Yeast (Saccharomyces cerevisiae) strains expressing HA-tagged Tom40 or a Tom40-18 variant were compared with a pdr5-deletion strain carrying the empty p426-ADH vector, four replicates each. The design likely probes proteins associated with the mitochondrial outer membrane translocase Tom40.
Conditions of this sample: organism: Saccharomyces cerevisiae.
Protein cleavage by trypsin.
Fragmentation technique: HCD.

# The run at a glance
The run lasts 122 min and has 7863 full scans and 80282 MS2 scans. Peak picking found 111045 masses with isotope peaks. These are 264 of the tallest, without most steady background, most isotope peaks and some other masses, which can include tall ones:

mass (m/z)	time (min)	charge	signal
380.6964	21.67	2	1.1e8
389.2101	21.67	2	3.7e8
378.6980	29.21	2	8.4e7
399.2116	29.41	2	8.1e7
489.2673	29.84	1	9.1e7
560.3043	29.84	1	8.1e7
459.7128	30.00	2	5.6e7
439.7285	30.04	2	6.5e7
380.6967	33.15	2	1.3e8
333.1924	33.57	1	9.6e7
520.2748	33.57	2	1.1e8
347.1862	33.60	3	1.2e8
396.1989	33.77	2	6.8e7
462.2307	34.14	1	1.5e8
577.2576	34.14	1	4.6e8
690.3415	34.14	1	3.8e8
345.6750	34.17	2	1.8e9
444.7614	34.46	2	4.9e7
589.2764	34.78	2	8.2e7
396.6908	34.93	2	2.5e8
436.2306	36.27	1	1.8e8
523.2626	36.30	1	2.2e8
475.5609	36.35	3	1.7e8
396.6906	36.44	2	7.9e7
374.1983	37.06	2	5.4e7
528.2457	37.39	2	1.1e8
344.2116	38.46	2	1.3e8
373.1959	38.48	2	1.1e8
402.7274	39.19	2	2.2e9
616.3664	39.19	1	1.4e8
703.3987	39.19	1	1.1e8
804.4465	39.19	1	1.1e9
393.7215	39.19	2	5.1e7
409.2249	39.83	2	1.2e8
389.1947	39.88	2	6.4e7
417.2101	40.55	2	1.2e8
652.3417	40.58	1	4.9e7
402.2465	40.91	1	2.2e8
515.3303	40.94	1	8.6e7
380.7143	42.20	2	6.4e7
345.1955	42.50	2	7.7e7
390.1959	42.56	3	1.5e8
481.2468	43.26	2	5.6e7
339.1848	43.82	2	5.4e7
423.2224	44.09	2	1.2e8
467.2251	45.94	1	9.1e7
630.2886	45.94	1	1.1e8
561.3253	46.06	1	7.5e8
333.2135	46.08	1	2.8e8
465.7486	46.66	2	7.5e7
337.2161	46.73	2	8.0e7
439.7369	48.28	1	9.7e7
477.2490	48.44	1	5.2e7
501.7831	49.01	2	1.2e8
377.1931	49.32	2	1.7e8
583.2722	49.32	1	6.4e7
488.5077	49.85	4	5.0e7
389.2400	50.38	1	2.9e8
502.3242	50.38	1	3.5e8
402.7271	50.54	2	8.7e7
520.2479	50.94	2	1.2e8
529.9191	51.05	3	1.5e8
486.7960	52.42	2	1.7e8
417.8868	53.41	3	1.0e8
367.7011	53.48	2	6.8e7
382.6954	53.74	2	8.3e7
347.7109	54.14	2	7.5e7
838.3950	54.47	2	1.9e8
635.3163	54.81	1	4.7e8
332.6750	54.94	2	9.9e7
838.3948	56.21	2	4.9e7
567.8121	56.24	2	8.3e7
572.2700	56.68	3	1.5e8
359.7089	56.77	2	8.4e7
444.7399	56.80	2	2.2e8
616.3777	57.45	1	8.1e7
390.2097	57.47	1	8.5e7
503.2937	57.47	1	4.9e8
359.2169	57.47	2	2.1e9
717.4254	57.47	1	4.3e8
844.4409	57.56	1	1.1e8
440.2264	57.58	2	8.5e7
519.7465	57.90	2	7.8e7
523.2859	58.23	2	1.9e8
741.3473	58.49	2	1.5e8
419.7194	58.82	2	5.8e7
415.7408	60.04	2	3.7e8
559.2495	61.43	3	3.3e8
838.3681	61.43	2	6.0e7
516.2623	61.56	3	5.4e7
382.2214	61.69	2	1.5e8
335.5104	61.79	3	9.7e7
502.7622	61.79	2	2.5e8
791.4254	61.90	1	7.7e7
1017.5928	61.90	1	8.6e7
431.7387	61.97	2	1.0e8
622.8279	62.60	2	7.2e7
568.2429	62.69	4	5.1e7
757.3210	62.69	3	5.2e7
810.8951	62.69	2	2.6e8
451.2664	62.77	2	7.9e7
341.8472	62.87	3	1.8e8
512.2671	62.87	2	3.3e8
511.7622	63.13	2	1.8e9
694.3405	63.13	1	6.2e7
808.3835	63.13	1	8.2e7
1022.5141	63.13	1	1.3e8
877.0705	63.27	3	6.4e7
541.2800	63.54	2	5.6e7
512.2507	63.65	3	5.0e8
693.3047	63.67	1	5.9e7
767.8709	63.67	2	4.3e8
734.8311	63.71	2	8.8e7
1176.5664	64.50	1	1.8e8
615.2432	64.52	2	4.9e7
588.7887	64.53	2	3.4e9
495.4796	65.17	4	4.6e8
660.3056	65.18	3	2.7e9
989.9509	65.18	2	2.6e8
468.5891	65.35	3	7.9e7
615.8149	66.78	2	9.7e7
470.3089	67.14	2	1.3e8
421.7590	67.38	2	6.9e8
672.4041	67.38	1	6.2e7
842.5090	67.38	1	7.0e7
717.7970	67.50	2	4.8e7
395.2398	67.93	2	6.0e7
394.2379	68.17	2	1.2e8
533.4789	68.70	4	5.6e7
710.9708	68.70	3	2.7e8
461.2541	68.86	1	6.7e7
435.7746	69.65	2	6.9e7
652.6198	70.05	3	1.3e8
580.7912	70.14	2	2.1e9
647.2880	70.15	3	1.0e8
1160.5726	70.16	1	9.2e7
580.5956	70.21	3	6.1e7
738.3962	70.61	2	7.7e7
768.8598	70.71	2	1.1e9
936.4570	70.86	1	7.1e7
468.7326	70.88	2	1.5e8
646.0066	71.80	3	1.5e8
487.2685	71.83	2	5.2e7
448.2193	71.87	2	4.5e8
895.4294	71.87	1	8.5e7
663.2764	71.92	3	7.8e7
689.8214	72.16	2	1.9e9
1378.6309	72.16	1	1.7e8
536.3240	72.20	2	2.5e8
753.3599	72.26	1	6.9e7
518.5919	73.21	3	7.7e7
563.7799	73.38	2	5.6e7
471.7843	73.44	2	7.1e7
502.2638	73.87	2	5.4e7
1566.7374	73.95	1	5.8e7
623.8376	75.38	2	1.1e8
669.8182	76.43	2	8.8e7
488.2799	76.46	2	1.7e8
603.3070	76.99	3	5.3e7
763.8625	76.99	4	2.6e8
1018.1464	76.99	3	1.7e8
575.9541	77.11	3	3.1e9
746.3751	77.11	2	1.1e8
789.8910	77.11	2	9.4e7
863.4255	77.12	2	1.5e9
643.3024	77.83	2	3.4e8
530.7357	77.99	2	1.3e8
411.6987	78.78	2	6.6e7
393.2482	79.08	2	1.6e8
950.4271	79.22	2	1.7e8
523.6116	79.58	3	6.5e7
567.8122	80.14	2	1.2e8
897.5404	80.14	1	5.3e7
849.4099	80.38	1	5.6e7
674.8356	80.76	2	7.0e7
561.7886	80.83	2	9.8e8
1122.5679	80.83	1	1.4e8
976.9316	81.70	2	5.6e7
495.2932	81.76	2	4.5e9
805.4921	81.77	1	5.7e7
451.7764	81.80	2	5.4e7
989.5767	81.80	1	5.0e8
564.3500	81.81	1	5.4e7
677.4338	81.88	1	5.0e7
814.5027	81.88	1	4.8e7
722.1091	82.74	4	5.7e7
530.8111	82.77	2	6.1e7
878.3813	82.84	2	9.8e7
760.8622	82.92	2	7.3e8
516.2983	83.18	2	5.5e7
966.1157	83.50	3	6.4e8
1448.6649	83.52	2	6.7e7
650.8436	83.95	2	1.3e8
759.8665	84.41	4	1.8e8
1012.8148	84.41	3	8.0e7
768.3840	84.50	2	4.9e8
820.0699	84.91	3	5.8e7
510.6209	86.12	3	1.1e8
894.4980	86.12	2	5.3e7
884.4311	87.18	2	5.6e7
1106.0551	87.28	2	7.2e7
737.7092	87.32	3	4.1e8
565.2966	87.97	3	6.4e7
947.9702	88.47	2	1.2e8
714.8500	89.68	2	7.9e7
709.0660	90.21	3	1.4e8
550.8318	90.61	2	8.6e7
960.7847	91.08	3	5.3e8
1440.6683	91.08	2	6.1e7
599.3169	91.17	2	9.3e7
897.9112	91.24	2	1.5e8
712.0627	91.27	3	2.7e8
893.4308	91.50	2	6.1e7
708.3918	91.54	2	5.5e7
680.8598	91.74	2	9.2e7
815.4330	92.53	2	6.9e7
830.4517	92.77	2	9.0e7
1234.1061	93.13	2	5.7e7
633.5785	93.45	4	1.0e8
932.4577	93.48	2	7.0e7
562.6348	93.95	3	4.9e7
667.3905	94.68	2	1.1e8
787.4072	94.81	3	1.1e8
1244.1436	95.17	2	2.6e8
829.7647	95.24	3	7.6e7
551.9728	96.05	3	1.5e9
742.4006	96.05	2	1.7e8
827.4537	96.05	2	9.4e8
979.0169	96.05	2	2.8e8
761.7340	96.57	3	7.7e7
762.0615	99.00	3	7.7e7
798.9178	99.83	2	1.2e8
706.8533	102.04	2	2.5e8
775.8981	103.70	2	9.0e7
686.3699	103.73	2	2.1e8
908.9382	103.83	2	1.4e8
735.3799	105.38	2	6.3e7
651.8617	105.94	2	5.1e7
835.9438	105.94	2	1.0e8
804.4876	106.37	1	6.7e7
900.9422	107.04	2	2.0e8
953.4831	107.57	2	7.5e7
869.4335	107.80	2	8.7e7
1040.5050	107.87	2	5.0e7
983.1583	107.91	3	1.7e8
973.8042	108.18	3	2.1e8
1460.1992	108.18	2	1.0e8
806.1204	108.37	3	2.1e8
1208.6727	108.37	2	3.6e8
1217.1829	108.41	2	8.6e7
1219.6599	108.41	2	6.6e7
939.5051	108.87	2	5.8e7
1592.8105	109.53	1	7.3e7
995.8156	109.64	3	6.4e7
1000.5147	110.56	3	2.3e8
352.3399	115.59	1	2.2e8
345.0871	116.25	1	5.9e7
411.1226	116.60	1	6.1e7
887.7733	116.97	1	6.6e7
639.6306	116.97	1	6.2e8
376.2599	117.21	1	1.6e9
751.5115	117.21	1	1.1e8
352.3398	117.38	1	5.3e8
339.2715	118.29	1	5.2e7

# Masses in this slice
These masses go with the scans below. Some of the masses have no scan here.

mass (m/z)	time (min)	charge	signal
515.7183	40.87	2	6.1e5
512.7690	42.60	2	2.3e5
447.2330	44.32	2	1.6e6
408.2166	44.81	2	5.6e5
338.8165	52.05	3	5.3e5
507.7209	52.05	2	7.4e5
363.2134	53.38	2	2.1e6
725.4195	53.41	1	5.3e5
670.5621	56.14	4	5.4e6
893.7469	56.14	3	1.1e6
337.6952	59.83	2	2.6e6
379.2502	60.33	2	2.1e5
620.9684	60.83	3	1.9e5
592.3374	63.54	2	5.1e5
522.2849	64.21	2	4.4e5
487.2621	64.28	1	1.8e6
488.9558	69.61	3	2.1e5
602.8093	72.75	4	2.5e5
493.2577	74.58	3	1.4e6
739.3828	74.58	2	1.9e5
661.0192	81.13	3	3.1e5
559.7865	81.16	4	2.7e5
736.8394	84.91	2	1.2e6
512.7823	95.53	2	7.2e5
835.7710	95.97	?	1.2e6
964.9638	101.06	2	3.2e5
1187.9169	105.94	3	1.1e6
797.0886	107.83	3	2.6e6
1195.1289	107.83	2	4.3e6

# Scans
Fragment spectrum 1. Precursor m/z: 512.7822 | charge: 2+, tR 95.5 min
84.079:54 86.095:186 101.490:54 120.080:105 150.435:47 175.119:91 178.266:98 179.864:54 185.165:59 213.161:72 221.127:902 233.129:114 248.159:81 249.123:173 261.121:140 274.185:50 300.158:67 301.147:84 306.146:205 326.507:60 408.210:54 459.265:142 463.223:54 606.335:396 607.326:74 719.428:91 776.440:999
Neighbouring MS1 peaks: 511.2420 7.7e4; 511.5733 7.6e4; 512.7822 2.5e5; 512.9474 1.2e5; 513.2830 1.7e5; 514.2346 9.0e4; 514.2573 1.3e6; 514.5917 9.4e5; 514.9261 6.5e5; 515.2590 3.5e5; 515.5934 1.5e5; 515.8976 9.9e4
First choice: TFGLFANVR (prob. 99%)
Ion assignments: immonium L/I (86.095), immonium F (120.080), y1 (175.119), a2 (221.127), b2 (249.123), y2 (274.185), b3 (306.146), y4 (459.265), y5 (606.335), y6 (719.428), y7 (776.440)

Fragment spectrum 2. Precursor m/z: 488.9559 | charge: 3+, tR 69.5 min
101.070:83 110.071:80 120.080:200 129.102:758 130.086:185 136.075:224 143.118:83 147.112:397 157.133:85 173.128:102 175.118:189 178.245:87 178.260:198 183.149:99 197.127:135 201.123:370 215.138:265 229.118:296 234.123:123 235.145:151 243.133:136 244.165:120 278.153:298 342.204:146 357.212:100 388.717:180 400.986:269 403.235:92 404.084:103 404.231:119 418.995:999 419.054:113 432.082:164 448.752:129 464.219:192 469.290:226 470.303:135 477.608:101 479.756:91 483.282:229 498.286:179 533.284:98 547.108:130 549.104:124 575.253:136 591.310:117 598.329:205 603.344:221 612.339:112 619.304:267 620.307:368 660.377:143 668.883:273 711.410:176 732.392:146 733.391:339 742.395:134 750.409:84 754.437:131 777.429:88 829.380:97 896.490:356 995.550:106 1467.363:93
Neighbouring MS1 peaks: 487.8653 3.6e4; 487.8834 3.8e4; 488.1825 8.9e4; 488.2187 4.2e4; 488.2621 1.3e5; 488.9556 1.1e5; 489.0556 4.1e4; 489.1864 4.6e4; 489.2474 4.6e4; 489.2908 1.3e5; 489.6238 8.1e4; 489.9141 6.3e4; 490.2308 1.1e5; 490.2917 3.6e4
First choice: KLDLVGQLEHGKK (prob. 99%)
Ion assignments: immonium Q (101.070), immonium H (110.071), y1-H2O (129.102), y1-NH3 (130.086), y1 (147.112), y4++ (235.145), int. LDL (342.204), b3 (357.212), y8++ (448.752), y4 (469.290), b4 (470.303), parent-NH3+++ (483.282), y9++ (498.286), y5 (598.329), y11-H2O++ (603.344), y11++ (612.339), y12-NH3++ (660.377), y12++ (668.883), y6 (711.410), b7 (754.437), y8 (896.490), y9 (995.550)

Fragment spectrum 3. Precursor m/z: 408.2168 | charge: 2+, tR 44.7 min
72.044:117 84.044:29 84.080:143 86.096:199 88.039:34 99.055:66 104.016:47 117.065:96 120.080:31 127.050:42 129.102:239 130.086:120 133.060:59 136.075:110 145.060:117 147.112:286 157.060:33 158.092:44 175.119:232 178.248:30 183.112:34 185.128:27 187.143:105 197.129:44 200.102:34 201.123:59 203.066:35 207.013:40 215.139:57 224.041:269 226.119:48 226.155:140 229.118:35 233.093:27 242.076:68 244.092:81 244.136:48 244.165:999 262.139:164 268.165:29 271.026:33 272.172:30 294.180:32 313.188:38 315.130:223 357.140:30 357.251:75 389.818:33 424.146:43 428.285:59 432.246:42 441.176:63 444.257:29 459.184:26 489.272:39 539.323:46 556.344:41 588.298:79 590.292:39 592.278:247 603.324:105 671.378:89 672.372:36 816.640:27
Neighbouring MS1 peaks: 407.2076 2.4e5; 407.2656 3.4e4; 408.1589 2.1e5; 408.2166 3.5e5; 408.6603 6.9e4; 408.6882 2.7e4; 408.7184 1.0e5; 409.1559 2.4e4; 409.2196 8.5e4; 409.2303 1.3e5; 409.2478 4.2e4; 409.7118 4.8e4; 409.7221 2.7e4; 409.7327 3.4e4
First choice: GSDQAIPK (prob. 99%)
Ion assignments: immonium Q-NH3 (84.044), immonium K-NH3 (84.080), immonium L/I (86.096), immonium D (88.039), a2 (117.065), b2-H2O (127.050), y1-H2O (129.102), y1-NH3 (130.086), b2 (145.060), y1 (147.112), y2-H2O (226.155), b3-H2O (242.076), y2 (244.165), int. QAI (313.188), int. DQA (315.130), y3 (357.251), y4 (428.285), b5-H2O (441.176), b5 (459.184), y5-NH3 (539.323), y5 (556.344), y6 (671.378)

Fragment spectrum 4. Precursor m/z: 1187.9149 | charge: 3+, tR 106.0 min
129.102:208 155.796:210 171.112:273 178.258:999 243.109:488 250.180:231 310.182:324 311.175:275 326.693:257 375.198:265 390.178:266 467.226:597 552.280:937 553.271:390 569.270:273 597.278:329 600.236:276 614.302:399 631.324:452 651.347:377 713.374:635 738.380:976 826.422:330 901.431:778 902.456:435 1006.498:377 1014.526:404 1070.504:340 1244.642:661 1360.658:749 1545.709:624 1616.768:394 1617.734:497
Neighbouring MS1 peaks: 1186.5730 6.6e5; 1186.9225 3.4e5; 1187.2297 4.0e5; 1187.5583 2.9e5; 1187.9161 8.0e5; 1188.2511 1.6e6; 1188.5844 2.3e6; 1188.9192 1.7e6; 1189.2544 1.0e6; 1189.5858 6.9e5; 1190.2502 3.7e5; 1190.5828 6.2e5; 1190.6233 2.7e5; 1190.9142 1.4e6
First choice: LGANQFVIYDDKPLGWQAWDTELYSVNQYK (prob. 90%)
Ion assignments: y1-H2O (129.102), b2 (171.112), int. NQ (243.109), y2 (310.182), int. NQF (390.178), b5-NH3 (467.226), y4 (552.280), b6-NH3 (614.302), b6 (631.324), y5 (651.347), b7-NH3 (713.374), y6 (738.380), y7 (901.431), y8 (1014.526), y12 (1545.709), y13 (1616.768)

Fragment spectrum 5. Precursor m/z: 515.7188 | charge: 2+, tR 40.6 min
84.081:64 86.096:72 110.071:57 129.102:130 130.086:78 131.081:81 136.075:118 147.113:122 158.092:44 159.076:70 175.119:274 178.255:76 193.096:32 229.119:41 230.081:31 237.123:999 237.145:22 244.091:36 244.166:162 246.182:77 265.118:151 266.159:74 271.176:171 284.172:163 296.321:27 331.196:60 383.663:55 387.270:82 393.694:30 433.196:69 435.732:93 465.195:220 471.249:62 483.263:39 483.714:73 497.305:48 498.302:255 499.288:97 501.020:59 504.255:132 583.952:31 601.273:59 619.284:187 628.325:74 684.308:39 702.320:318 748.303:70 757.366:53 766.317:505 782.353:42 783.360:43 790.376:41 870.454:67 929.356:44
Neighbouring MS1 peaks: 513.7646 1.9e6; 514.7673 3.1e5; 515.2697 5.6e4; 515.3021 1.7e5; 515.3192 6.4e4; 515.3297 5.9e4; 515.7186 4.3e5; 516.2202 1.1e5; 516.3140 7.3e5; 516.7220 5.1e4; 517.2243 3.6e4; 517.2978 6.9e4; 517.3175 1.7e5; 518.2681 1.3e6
First choice: TYM(ox)DGYHK (prob. 99%)
Ion assignments: immonium K-NH3 (84.081), immonium H (110.071), y1-H2O (129.102), y1-NH3 (130.086), immonium Y (136.075), y1 (147.113), a2 (237.123), b2 (265.118), y2-H2O (266.159), y2 (284.172), y6++ (383.663), y7-CH4SO++ (433.196), y7++ (465.195), y4 (504.255), y5-H2O (601.273), y5 (619.284), y6-CH4SO (702.320), y6-H2O (748.303), y6 (766.317)

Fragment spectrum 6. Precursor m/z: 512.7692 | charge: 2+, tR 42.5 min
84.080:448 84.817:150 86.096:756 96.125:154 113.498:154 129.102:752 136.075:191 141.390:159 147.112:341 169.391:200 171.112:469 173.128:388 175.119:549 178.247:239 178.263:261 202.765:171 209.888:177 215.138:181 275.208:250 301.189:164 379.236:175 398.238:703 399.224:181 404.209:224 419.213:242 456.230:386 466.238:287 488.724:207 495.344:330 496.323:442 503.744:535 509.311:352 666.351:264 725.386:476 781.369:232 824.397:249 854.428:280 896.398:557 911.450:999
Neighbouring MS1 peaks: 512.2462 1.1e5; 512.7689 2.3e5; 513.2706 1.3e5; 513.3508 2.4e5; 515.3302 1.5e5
First choice: LGESEAYKK (prob. 99%)
Ion assignments: immonium K-NH3 (84.080), immonium L/I (86.096), y1-H2O (129.102), immonium Y (136.075), y1 (147.112), b2 (171.112), y2 (275.208), y8++ (456.230), y4 (509.311), y6 (725.386), y7 (854.428), y8 (911.450)

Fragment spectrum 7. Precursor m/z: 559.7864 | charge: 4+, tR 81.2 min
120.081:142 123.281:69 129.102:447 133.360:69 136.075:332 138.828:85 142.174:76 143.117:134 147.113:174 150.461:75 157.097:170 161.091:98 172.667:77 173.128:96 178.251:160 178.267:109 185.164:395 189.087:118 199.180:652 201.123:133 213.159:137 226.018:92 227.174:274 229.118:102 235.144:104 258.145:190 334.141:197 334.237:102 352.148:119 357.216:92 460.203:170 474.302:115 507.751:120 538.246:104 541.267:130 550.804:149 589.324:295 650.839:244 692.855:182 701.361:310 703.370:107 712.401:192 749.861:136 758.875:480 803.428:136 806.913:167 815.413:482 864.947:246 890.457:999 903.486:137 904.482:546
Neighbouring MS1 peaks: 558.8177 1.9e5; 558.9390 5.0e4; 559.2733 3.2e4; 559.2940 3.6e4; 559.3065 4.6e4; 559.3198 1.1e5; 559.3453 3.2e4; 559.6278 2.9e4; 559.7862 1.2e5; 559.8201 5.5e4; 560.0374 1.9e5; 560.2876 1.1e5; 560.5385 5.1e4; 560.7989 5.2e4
First choice: GVTSYVIDTGVNINHKDFEK (prob. 90%)
Ion assignments: immonium F (120.081), a2 (129.102), immonium Y (136.075), y1 (147.113), b2 (157.097), b3 (258.145), int. TSY-H2O (334.141), int. TSY (352.148), y4 (538.246), y11++ (650.839), y12-NH3++ (692.855), y12++ (701.361), y13-H2O++ (749.861), y13++ (758.875), y14-NH3++ (806.913), y14++ (815.413), y15++ (864.947)

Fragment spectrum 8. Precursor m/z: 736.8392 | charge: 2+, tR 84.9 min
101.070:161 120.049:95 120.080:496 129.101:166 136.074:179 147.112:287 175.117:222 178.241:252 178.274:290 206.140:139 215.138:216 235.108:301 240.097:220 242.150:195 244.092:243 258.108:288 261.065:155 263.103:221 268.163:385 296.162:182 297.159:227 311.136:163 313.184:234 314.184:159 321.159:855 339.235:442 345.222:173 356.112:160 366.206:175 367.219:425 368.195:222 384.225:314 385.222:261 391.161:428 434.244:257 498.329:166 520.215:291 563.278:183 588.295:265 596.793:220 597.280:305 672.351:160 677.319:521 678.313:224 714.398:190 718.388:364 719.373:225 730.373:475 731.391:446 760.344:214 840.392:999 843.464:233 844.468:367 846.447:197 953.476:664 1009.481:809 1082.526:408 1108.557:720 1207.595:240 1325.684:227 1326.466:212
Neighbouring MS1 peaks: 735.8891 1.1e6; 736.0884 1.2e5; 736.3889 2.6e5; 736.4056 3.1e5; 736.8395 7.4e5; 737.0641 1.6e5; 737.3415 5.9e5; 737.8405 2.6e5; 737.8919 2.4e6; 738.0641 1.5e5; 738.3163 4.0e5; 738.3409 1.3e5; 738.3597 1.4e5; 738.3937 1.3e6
First choice: FDQELYNELC[+71.0371]K (prob. 90%)
Ion assignments: immonium Q (101.070), immonium F (120.080), y1-H2O (129.101), immonium Y (136.074), y1 (147.112), a2 (235.108), b2 (263.103), y2 (321.159), b3 (391.161), y3 (434.244), y4 (563.278), y9-H2O++ (596.793), y9-NH3++ (597.280), y5 (677.319), y6 (840.392), y7 (953.476), y8 (1082.526)

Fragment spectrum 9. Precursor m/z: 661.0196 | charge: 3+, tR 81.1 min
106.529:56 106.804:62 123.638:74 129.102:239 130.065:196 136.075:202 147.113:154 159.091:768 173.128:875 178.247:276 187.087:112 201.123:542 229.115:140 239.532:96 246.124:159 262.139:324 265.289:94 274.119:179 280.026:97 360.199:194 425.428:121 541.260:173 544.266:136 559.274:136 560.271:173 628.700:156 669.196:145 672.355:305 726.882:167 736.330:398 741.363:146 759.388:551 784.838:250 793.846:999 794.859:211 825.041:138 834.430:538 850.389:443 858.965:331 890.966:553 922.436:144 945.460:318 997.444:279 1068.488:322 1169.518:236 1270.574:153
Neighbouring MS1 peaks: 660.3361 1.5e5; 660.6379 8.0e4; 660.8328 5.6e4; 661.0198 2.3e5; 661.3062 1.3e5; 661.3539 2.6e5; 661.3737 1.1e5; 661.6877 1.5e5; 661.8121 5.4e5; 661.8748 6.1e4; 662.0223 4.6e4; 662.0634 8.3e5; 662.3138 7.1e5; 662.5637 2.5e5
First choice: TVLSQIFNEKDKNM(ox)AVK (prob. 90%)
Ion assignments: y1-H2O (129.102), y1 (147.113), a2 (173.128), b2 (201.123), y12++ (726.882), b13++ (759.388), y14++ (834.430), y15-CH4SO++ (858.965), y15++ (890.966)
Probably mixed in: KAEETISWLDSNTTASKEEFDDK (4+, m/z 661.81): y2 (262.139), b5 (559.274), b6 (672.355), y8 (997.444), y9 (1068.488), y11 (1270.574)

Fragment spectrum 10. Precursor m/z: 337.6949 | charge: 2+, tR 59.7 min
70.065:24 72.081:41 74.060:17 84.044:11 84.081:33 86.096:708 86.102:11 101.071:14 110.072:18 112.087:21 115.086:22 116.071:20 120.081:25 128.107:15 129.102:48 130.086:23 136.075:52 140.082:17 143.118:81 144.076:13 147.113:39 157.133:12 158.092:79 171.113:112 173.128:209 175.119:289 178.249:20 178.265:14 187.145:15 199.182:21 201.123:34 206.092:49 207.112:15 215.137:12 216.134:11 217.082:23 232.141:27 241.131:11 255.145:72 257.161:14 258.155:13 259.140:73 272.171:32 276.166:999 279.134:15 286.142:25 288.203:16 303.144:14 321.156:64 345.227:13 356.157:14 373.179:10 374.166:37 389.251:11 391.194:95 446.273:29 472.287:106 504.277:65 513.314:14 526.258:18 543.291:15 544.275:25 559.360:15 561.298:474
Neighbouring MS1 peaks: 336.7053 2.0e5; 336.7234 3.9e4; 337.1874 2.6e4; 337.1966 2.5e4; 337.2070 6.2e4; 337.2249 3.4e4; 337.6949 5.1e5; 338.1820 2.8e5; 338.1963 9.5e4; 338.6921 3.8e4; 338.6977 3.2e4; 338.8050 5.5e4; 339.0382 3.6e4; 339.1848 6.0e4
First choice: IGGVNSK (prob. 40%)
Ion assignments: immonium V (72.081), immonium K-NH3 (84.081), immonium L/I (86.096), y1-H2O (129.102), y1-NH3 (130.086), a2 (143.118), y1 (147.113), b2 (171.113), y2-H2O (216.134), y5 (504.277), y6-H2O (543.291), y6-NH3 (544.275), y6 (561.298)

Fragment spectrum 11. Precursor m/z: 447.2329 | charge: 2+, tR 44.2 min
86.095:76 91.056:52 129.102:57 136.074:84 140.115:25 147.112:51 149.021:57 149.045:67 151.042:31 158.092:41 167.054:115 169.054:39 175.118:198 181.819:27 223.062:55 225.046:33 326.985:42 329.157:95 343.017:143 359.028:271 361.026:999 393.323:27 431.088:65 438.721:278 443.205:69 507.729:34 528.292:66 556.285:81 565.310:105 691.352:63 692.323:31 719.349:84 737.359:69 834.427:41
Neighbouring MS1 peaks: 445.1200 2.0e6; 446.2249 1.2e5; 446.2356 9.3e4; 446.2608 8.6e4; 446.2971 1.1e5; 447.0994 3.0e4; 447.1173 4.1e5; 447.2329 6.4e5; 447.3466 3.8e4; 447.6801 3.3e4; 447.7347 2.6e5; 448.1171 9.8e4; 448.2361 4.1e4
First choice: RGDNLYR (prob. 98%)
Ion assignments: immonium L/I (86.095), immonium Y (136.074), y1-NH3 (158.092), y1 (175.118), b3 (329.157), parent-NH3++ (438.721), b4 (443.205), a5 (528.292), b5 (556.285), y4 (565.310), a6 (691.352), b6 (719.349), y6 (737.359)

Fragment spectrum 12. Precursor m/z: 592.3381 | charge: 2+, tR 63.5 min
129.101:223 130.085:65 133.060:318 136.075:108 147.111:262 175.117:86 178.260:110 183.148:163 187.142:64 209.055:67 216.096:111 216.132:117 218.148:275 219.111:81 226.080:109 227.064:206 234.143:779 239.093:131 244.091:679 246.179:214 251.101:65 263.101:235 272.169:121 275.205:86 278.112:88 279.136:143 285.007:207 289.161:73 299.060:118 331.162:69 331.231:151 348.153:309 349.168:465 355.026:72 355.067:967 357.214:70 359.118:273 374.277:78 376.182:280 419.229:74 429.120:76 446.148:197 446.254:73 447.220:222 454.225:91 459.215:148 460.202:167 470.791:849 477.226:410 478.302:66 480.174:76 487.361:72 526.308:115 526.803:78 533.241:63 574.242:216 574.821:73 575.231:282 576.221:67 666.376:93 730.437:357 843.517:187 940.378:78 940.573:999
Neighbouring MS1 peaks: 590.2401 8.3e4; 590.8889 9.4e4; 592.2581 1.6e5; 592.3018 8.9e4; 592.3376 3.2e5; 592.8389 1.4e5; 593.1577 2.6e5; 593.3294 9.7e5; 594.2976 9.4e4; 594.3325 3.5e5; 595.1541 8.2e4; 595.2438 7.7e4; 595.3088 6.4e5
First choice: DQPLGADIVKK (prob. 99%)
Ion assignments: y1-H2O (129.101), y1-NH3 (130.085), y1 (147.111), a2 (216.096), b2-H2O (226.080), b2-NH3 (227.064), b2 (244.091), y2 (275.205), y7-NH3++ (357.214), y3 (374.277), b4 (454.225), y9++ (470.791), y4 (487.361), y10-NH3++ (526.308), y7 (730.437), y8 (843.517), y9 (940.573)

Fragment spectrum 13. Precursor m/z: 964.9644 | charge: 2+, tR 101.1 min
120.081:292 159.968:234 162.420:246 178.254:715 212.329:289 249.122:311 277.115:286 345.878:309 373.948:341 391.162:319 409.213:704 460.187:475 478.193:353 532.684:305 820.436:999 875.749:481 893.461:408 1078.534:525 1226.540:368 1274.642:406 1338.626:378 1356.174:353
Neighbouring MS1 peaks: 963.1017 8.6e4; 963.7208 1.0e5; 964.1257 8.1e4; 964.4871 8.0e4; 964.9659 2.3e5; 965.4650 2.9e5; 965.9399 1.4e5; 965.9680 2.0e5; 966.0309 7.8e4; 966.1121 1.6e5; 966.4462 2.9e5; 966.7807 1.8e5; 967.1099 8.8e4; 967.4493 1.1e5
First choice: FENSIIM(ox)GQGQWIFDK (prob. 90%)
Ion assignments: immonium F (120.081), a2 (249.122), b2 (277.115), b3 (391.162), y3 (409.213), b4-H2O (460.187), b4 (478.193), y7 (893.461), y9 (1078.534), y11 (1338.626)

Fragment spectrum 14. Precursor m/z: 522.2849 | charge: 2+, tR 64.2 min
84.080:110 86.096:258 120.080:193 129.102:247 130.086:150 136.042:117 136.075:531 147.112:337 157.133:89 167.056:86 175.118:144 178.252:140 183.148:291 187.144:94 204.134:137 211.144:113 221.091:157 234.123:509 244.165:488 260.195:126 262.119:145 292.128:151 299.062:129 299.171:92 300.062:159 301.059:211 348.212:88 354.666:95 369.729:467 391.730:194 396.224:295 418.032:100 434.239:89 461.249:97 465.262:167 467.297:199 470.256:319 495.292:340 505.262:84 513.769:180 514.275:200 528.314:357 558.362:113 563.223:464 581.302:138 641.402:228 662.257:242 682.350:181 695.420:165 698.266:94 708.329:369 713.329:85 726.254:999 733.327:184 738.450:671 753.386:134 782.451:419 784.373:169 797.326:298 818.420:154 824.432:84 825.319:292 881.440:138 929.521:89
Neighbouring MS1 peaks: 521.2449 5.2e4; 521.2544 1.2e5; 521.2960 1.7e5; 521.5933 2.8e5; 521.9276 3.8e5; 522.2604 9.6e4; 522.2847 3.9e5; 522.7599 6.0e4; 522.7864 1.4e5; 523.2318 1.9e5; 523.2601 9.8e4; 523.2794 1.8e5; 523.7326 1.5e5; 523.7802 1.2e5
First choice: NFSHNLALK (prob. 99%)
Ion assignments: immonium K-NH3 (84.080), immonium L/I (86.096), immonium F (120.080), y1-H2O (129.102), y1-NH3 (130.086), y1 (147.112), a2 (234.123), y2 (260.195), b2 (262.119), int. NLA (299.171), y6++ (348.212), y7++ (391.730), y8++ (465.262), parent-NH3++ (513.769), parent-NH3++ iso1 (514.275), y5 (558.362), y6 (695.420), b6 (713.329), y7 (782.451), b7 (784.373), y8 (929.521)
Probably mixed in: YGAATFTSAR (2+, m/z 522.76): y1 (175.118), b2 (221.091), b3 (292.128), y4 (434.239), y5 (581.302), y6 (682.350), y7 (753.386), y9 (881.440)

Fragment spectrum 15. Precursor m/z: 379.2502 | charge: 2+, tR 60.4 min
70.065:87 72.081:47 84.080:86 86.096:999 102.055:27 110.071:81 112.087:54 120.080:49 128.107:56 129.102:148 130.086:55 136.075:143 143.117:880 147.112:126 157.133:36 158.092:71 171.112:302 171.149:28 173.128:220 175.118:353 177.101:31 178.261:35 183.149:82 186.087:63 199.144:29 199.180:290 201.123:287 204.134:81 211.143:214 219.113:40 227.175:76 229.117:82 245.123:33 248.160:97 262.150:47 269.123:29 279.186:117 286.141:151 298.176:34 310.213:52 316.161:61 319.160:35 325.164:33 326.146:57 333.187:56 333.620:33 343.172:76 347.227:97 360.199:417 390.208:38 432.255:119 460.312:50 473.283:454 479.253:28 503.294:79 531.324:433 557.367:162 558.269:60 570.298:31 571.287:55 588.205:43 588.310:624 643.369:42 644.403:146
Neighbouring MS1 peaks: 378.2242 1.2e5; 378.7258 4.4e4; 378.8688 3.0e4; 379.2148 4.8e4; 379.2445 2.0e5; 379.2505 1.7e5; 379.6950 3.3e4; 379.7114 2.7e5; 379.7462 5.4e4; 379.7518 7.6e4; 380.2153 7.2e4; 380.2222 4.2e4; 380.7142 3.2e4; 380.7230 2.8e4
First choice: IIVVASR (prob. 90%)
Ion assignments: immonium V (72.081), immonium L/I (86.096), immonium R-NH3 (112.087), y1-NH3 (158.092), y1 (175.118), a2 (199.180), b2 (227.175), y2-NH3 (245.123), y2 (262.150), y3-NH3 (316.161), y3 (333.187), y4 (432.255), y5 (531.324), y6 (644.403)

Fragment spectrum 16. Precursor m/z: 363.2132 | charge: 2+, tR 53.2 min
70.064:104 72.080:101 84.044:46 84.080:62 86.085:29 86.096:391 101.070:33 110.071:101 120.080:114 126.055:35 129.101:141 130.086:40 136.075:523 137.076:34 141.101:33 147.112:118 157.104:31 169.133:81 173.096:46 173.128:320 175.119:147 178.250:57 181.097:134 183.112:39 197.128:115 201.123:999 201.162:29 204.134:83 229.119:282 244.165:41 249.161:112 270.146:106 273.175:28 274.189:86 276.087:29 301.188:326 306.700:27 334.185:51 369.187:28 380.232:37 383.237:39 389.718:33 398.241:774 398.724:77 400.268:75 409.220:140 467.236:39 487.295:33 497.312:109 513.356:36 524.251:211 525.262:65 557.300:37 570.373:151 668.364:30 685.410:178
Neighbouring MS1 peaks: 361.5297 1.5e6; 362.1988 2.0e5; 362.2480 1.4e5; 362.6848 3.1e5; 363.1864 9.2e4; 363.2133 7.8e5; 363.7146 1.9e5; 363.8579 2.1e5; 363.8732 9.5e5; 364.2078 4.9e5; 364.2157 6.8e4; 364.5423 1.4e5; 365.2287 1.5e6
First choice: DIVPPGK (prob. 98%)
Ion assignments: immonium P (70.064), immonium V (72.080), immonium K-NH3 (84.080), immonium L/I (86.096), y1-H2O (129.101), y1-NH3 (130.086), y1 (147.112), int. VP-CO (169.133), int. VP (197.128), a2 (201.123), y2 (204.134), b2 (229.119), y5++ (249.161), y3 (301.188), y4-H2O (380.232), y4 (398.241), y5 (497.312)

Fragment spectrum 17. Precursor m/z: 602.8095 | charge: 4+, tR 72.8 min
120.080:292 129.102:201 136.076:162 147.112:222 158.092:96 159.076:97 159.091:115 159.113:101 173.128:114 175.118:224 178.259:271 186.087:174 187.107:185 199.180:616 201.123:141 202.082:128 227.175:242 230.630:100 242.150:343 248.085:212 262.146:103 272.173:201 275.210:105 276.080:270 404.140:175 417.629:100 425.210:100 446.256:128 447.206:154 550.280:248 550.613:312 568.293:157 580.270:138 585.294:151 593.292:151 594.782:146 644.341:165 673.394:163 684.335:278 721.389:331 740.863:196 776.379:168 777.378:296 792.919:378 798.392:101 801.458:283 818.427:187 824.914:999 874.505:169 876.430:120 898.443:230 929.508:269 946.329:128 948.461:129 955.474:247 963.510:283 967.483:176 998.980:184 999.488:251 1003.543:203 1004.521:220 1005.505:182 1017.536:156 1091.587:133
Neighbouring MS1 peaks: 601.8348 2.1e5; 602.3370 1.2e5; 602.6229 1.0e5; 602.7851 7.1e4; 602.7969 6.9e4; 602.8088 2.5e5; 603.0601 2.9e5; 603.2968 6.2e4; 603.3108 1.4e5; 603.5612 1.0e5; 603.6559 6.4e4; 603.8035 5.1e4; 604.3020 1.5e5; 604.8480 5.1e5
First choice: LLNASNFPAITVHGHM(ox)KQEER (prob. 90%)
Ion assignments: immonium F (120.080), y1-NH3 (158.092), y1 (175.118), a2 (199.180), b2 (227.175), y14+++ (550.280), y14+++ iso1 (550.613), y11++ (684.335), y12++ (740.863), y13++ (776.379), y14-CH4SO++ (792.919), y14++ (824.914), y15++ (898.443), y16++ (955.474), y17++ (998.980), y17++ iso1 (999.488)

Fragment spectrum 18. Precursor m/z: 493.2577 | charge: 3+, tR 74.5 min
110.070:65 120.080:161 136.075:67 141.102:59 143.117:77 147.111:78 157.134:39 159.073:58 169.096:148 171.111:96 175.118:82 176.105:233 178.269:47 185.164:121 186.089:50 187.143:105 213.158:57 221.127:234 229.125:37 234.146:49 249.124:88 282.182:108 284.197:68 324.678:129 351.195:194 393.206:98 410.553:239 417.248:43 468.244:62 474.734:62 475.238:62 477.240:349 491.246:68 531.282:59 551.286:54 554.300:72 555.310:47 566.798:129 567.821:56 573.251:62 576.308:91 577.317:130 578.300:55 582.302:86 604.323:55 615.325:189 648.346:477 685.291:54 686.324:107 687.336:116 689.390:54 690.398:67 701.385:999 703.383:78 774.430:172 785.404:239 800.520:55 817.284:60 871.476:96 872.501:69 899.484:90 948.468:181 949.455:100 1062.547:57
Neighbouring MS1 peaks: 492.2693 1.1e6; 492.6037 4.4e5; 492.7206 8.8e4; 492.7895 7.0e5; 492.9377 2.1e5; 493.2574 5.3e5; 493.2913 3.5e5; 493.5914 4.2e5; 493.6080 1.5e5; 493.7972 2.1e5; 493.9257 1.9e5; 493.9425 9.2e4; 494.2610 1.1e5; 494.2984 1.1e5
First choice: FTPAIYHPNVYR (prob. 99%)
Ion assignments: immonium H (110.070), immonium F (120.080), immonium Y (136.075), y1 (175.118), a2 (221.127), b2 (249.124), int. PAI (282.182), y5++ (324.678), y6++ (393.206), y10+++ (410.553), y7++ (474.734), y7++ iso1 (475.238), y8++ (531.282), y9++ (566.798), int. PAIYH (582.302), y10++ (615.325), y5 (648.346), y6 (785.404), y7 (948.468)

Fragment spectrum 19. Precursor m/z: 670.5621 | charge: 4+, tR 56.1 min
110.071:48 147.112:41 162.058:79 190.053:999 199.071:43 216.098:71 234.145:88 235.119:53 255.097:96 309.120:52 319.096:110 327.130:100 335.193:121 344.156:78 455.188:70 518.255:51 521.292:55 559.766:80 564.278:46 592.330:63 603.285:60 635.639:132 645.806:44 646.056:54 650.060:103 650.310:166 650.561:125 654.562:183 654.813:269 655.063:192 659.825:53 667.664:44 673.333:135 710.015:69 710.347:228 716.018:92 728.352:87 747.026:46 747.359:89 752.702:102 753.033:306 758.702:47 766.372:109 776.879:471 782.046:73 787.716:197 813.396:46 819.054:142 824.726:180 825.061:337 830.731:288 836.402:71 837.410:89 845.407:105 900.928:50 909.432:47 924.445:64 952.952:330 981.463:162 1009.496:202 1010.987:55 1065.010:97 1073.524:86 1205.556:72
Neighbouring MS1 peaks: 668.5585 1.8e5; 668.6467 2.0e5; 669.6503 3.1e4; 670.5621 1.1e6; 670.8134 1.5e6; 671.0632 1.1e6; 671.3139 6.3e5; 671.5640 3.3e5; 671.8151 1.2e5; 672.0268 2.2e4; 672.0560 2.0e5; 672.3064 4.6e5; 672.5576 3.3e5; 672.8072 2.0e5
First choice: [+42.0106]-M[+15.9949]ESQQLSQHPHISHGSAC[+71.0371]ASVTSK (prob. 90%)
Ion assignments: immonium H (110.071), y1 (147.112), a1 (162.058), b1 (190.053), int. SQ (216.098), y2 (234.145), int. HP (235.119), b2-CH4SO (255.097), b2 (319.096), y3 (335.193), int. SQQ (344.156), y15+++ (518.255), y5 (521.292), y11++ (559.766), y6 (592.330), y12++ (603.285), y18+++ (635.639), parent-CH4SO++++ (654.562), parent-CH4SO++++ iso1 (654.813), parent-CH4SO++++ iso2 (655.063), y13++ (659.825), y19+++ (673.333), y20+++ (716.018), y14++ (728.352), y21+++ (758.702), y7 (766.372), y15++ (776.879), y22+++ (787.716), y23+++ (830.731), y16-H2O++ (836.402), y8 (837.410), y16++ (845.407), y17-NH3++ (900.928), y17++ (909.432), y9 (924.445), y18++ (952.952), y10 (981.463), y19++ (1009.496), y20-NH3++ (1065.010), y20++ (1073.524), y12 (1205.556)

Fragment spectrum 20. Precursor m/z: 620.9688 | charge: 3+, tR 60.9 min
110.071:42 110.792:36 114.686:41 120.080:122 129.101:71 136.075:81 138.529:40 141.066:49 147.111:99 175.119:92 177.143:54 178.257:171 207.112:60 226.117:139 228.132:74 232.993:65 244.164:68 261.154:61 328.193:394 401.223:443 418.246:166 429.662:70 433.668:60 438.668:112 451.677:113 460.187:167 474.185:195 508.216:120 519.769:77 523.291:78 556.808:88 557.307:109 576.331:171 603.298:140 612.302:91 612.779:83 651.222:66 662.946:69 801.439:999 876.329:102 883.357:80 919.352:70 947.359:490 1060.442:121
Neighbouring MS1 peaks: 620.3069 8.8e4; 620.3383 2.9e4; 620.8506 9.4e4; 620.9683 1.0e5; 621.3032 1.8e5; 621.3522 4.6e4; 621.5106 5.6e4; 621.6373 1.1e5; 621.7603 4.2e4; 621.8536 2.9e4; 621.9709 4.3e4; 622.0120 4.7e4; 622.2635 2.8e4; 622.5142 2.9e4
First choice: FENHM(ox)SNALPQTTINK (prob. 90%)
Ion assignments: immonium H (110.071), immonium F (120.080), y1-H2O (129.101), y1 (147.111), int. PQ (226.117), int. IN (228.132), y2 (261.154), y7++ (401.223), b7-H2O++ (429.662), b7++ (438.668), b8++ (474.185), y5 (576.331), y7 (801.439), b7 (876.329), b8-CH4SO (883.357), b8 (947.359), b9 (1060.442)

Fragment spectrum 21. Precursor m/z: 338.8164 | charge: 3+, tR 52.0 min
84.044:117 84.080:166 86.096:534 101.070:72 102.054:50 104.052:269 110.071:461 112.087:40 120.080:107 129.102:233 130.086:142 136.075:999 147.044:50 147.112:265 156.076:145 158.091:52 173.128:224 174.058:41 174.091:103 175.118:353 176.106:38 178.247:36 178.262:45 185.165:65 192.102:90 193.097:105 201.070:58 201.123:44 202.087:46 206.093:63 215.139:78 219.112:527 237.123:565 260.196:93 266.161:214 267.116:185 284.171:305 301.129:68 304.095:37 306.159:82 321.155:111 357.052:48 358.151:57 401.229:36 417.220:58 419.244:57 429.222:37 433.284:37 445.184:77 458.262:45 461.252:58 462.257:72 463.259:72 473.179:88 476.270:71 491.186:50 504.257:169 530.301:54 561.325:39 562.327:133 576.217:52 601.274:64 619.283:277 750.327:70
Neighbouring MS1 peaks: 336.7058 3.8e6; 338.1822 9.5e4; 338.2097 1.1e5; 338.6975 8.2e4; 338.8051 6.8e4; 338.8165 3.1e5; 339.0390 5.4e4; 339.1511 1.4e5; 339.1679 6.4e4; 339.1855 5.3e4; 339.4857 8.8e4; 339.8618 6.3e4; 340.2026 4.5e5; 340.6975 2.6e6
Against scan 5, this peptide measures about 16.00 Da lighter. Shared peaks include scan 5's y1, y2, y4 and y5. Shifted by that mass: scan 5's y6 to 750.327.
First choice: TYMDGYHK (prob. 99%)
Ion assignments: immonium K-NH3 (84.080), immonium M (104.052), immonium H (110.071), y1-H2O (129.102), y1-NH3 (130.086), immonium Y (136.075), y1 (147.112), a2 (237.123), y2-H2O (266.161), y2 (284.171), int. MDG (304.095), int. GYH (358.151), y3-H2O (429.222), int. DGYH (473.179), y4 (504.257), y5-H2O (601.274), y5 (619.283), y6 (750.327)

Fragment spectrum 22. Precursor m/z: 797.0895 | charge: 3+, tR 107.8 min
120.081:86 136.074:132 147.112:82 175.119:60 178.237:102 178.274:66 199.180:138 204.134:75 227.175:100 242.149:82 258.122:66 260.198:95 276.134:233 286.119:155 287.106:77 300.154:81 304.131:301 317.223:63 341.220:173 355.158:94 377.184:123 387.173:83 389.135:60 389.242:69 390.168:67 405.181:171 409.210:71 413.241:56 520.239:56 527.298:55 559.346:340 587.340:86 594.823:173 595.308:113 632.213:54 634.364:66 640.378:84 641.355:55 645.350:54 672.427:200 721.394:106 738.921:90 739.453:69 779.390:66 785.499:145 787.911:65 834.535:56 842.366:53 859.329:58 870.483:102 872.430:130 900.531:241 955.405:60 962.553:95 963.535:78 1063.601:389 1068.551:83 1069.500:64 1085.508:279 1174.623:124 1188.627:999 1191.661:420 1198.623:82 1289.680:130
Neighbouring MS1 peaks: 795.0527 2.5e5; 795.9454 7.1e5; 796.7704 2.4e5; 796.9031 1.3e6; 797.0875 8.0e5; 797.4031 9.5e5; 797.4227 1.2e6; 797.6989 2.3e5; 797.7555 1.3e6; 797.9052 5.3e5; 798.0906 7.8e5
First choice: IINLGESDNEIQYDILGLEIK (prob. 99%)
Ion assignments: immonium Y (136.074), y1 (147.112), a2 (199.180), b2 (227.175), y2 (260.198), int. LGE (300.154), b3 (341.220), y3 (389.242), int. LGLE (413.241), int. IQYD (520.239), y5 (559.346), y10-H2O++ (587.340), b6 (640.378), y6 (672.427), y7 (785.499), y8 (900.531), y9 (1063.601), b10 (1085.508), y10-NH3 (1174.623), y10 (1191.661)

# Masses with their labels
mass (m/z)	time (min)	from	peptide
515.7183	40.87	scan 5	TYM(ox)DGYHK
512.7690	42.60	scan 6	LGESEAYKK
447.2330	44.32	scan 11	RGDNLYR
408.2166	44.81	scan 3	GSDQAIPK
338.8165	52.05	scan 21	TYMDGYHK
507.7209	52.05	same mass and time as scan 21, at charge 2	TYMDGYHK
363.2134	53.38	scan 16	DIVPPGK
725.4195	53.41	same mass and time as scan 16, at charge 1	DIVPPGK
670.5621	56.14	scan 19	[+42.0106]-M[+15.9949]ESQQLSQHPHISHGSAC[+71.0371]ASVTSK
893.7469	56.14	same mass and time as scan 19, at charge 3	[+42.0106]-M[+15.9949]ESQQLSQHPHISHGSAC[+71.0371]ASVTSK
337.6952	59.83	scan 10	IGGVNSK (only a guess)
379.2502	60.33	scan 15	IIVVASR
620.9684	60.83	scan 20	FENHM(ox)SNALPQTTINK
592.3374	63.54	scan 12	DQPLGADIVKK
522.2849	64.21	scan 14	NFSHNLALK
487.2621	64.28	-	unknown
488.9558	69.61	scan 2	KLDLVGQLEHGKK
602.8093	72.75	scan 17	LLNASNFPAITVHGHM(ox)KQEER
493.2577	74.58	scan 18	FTPAIYHPNVYR
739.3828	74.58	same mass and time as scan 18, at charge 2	FTPAIYHPNVYR
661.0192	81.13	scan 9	TVLSQIFNEKDKNM(ox)AVK
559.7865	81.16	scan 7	GVTSYVIDTGVNINHKDFEK
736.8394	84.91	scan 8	FDQELYNELC[+71.0371]K
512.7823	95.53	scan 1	TFGLFANVR
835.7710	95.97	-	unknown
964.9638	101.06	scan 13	FENSIIM(ox)GQGQWIFDK
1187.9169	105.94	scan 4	LGANQFVIYDDKPLGWQAWDTELYSVNQYK
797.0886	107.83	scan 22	IINLGESDNEIQYDILGLEIK
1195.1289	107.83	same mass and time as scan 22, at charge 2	IINLGESDNEIQYDILGLEIK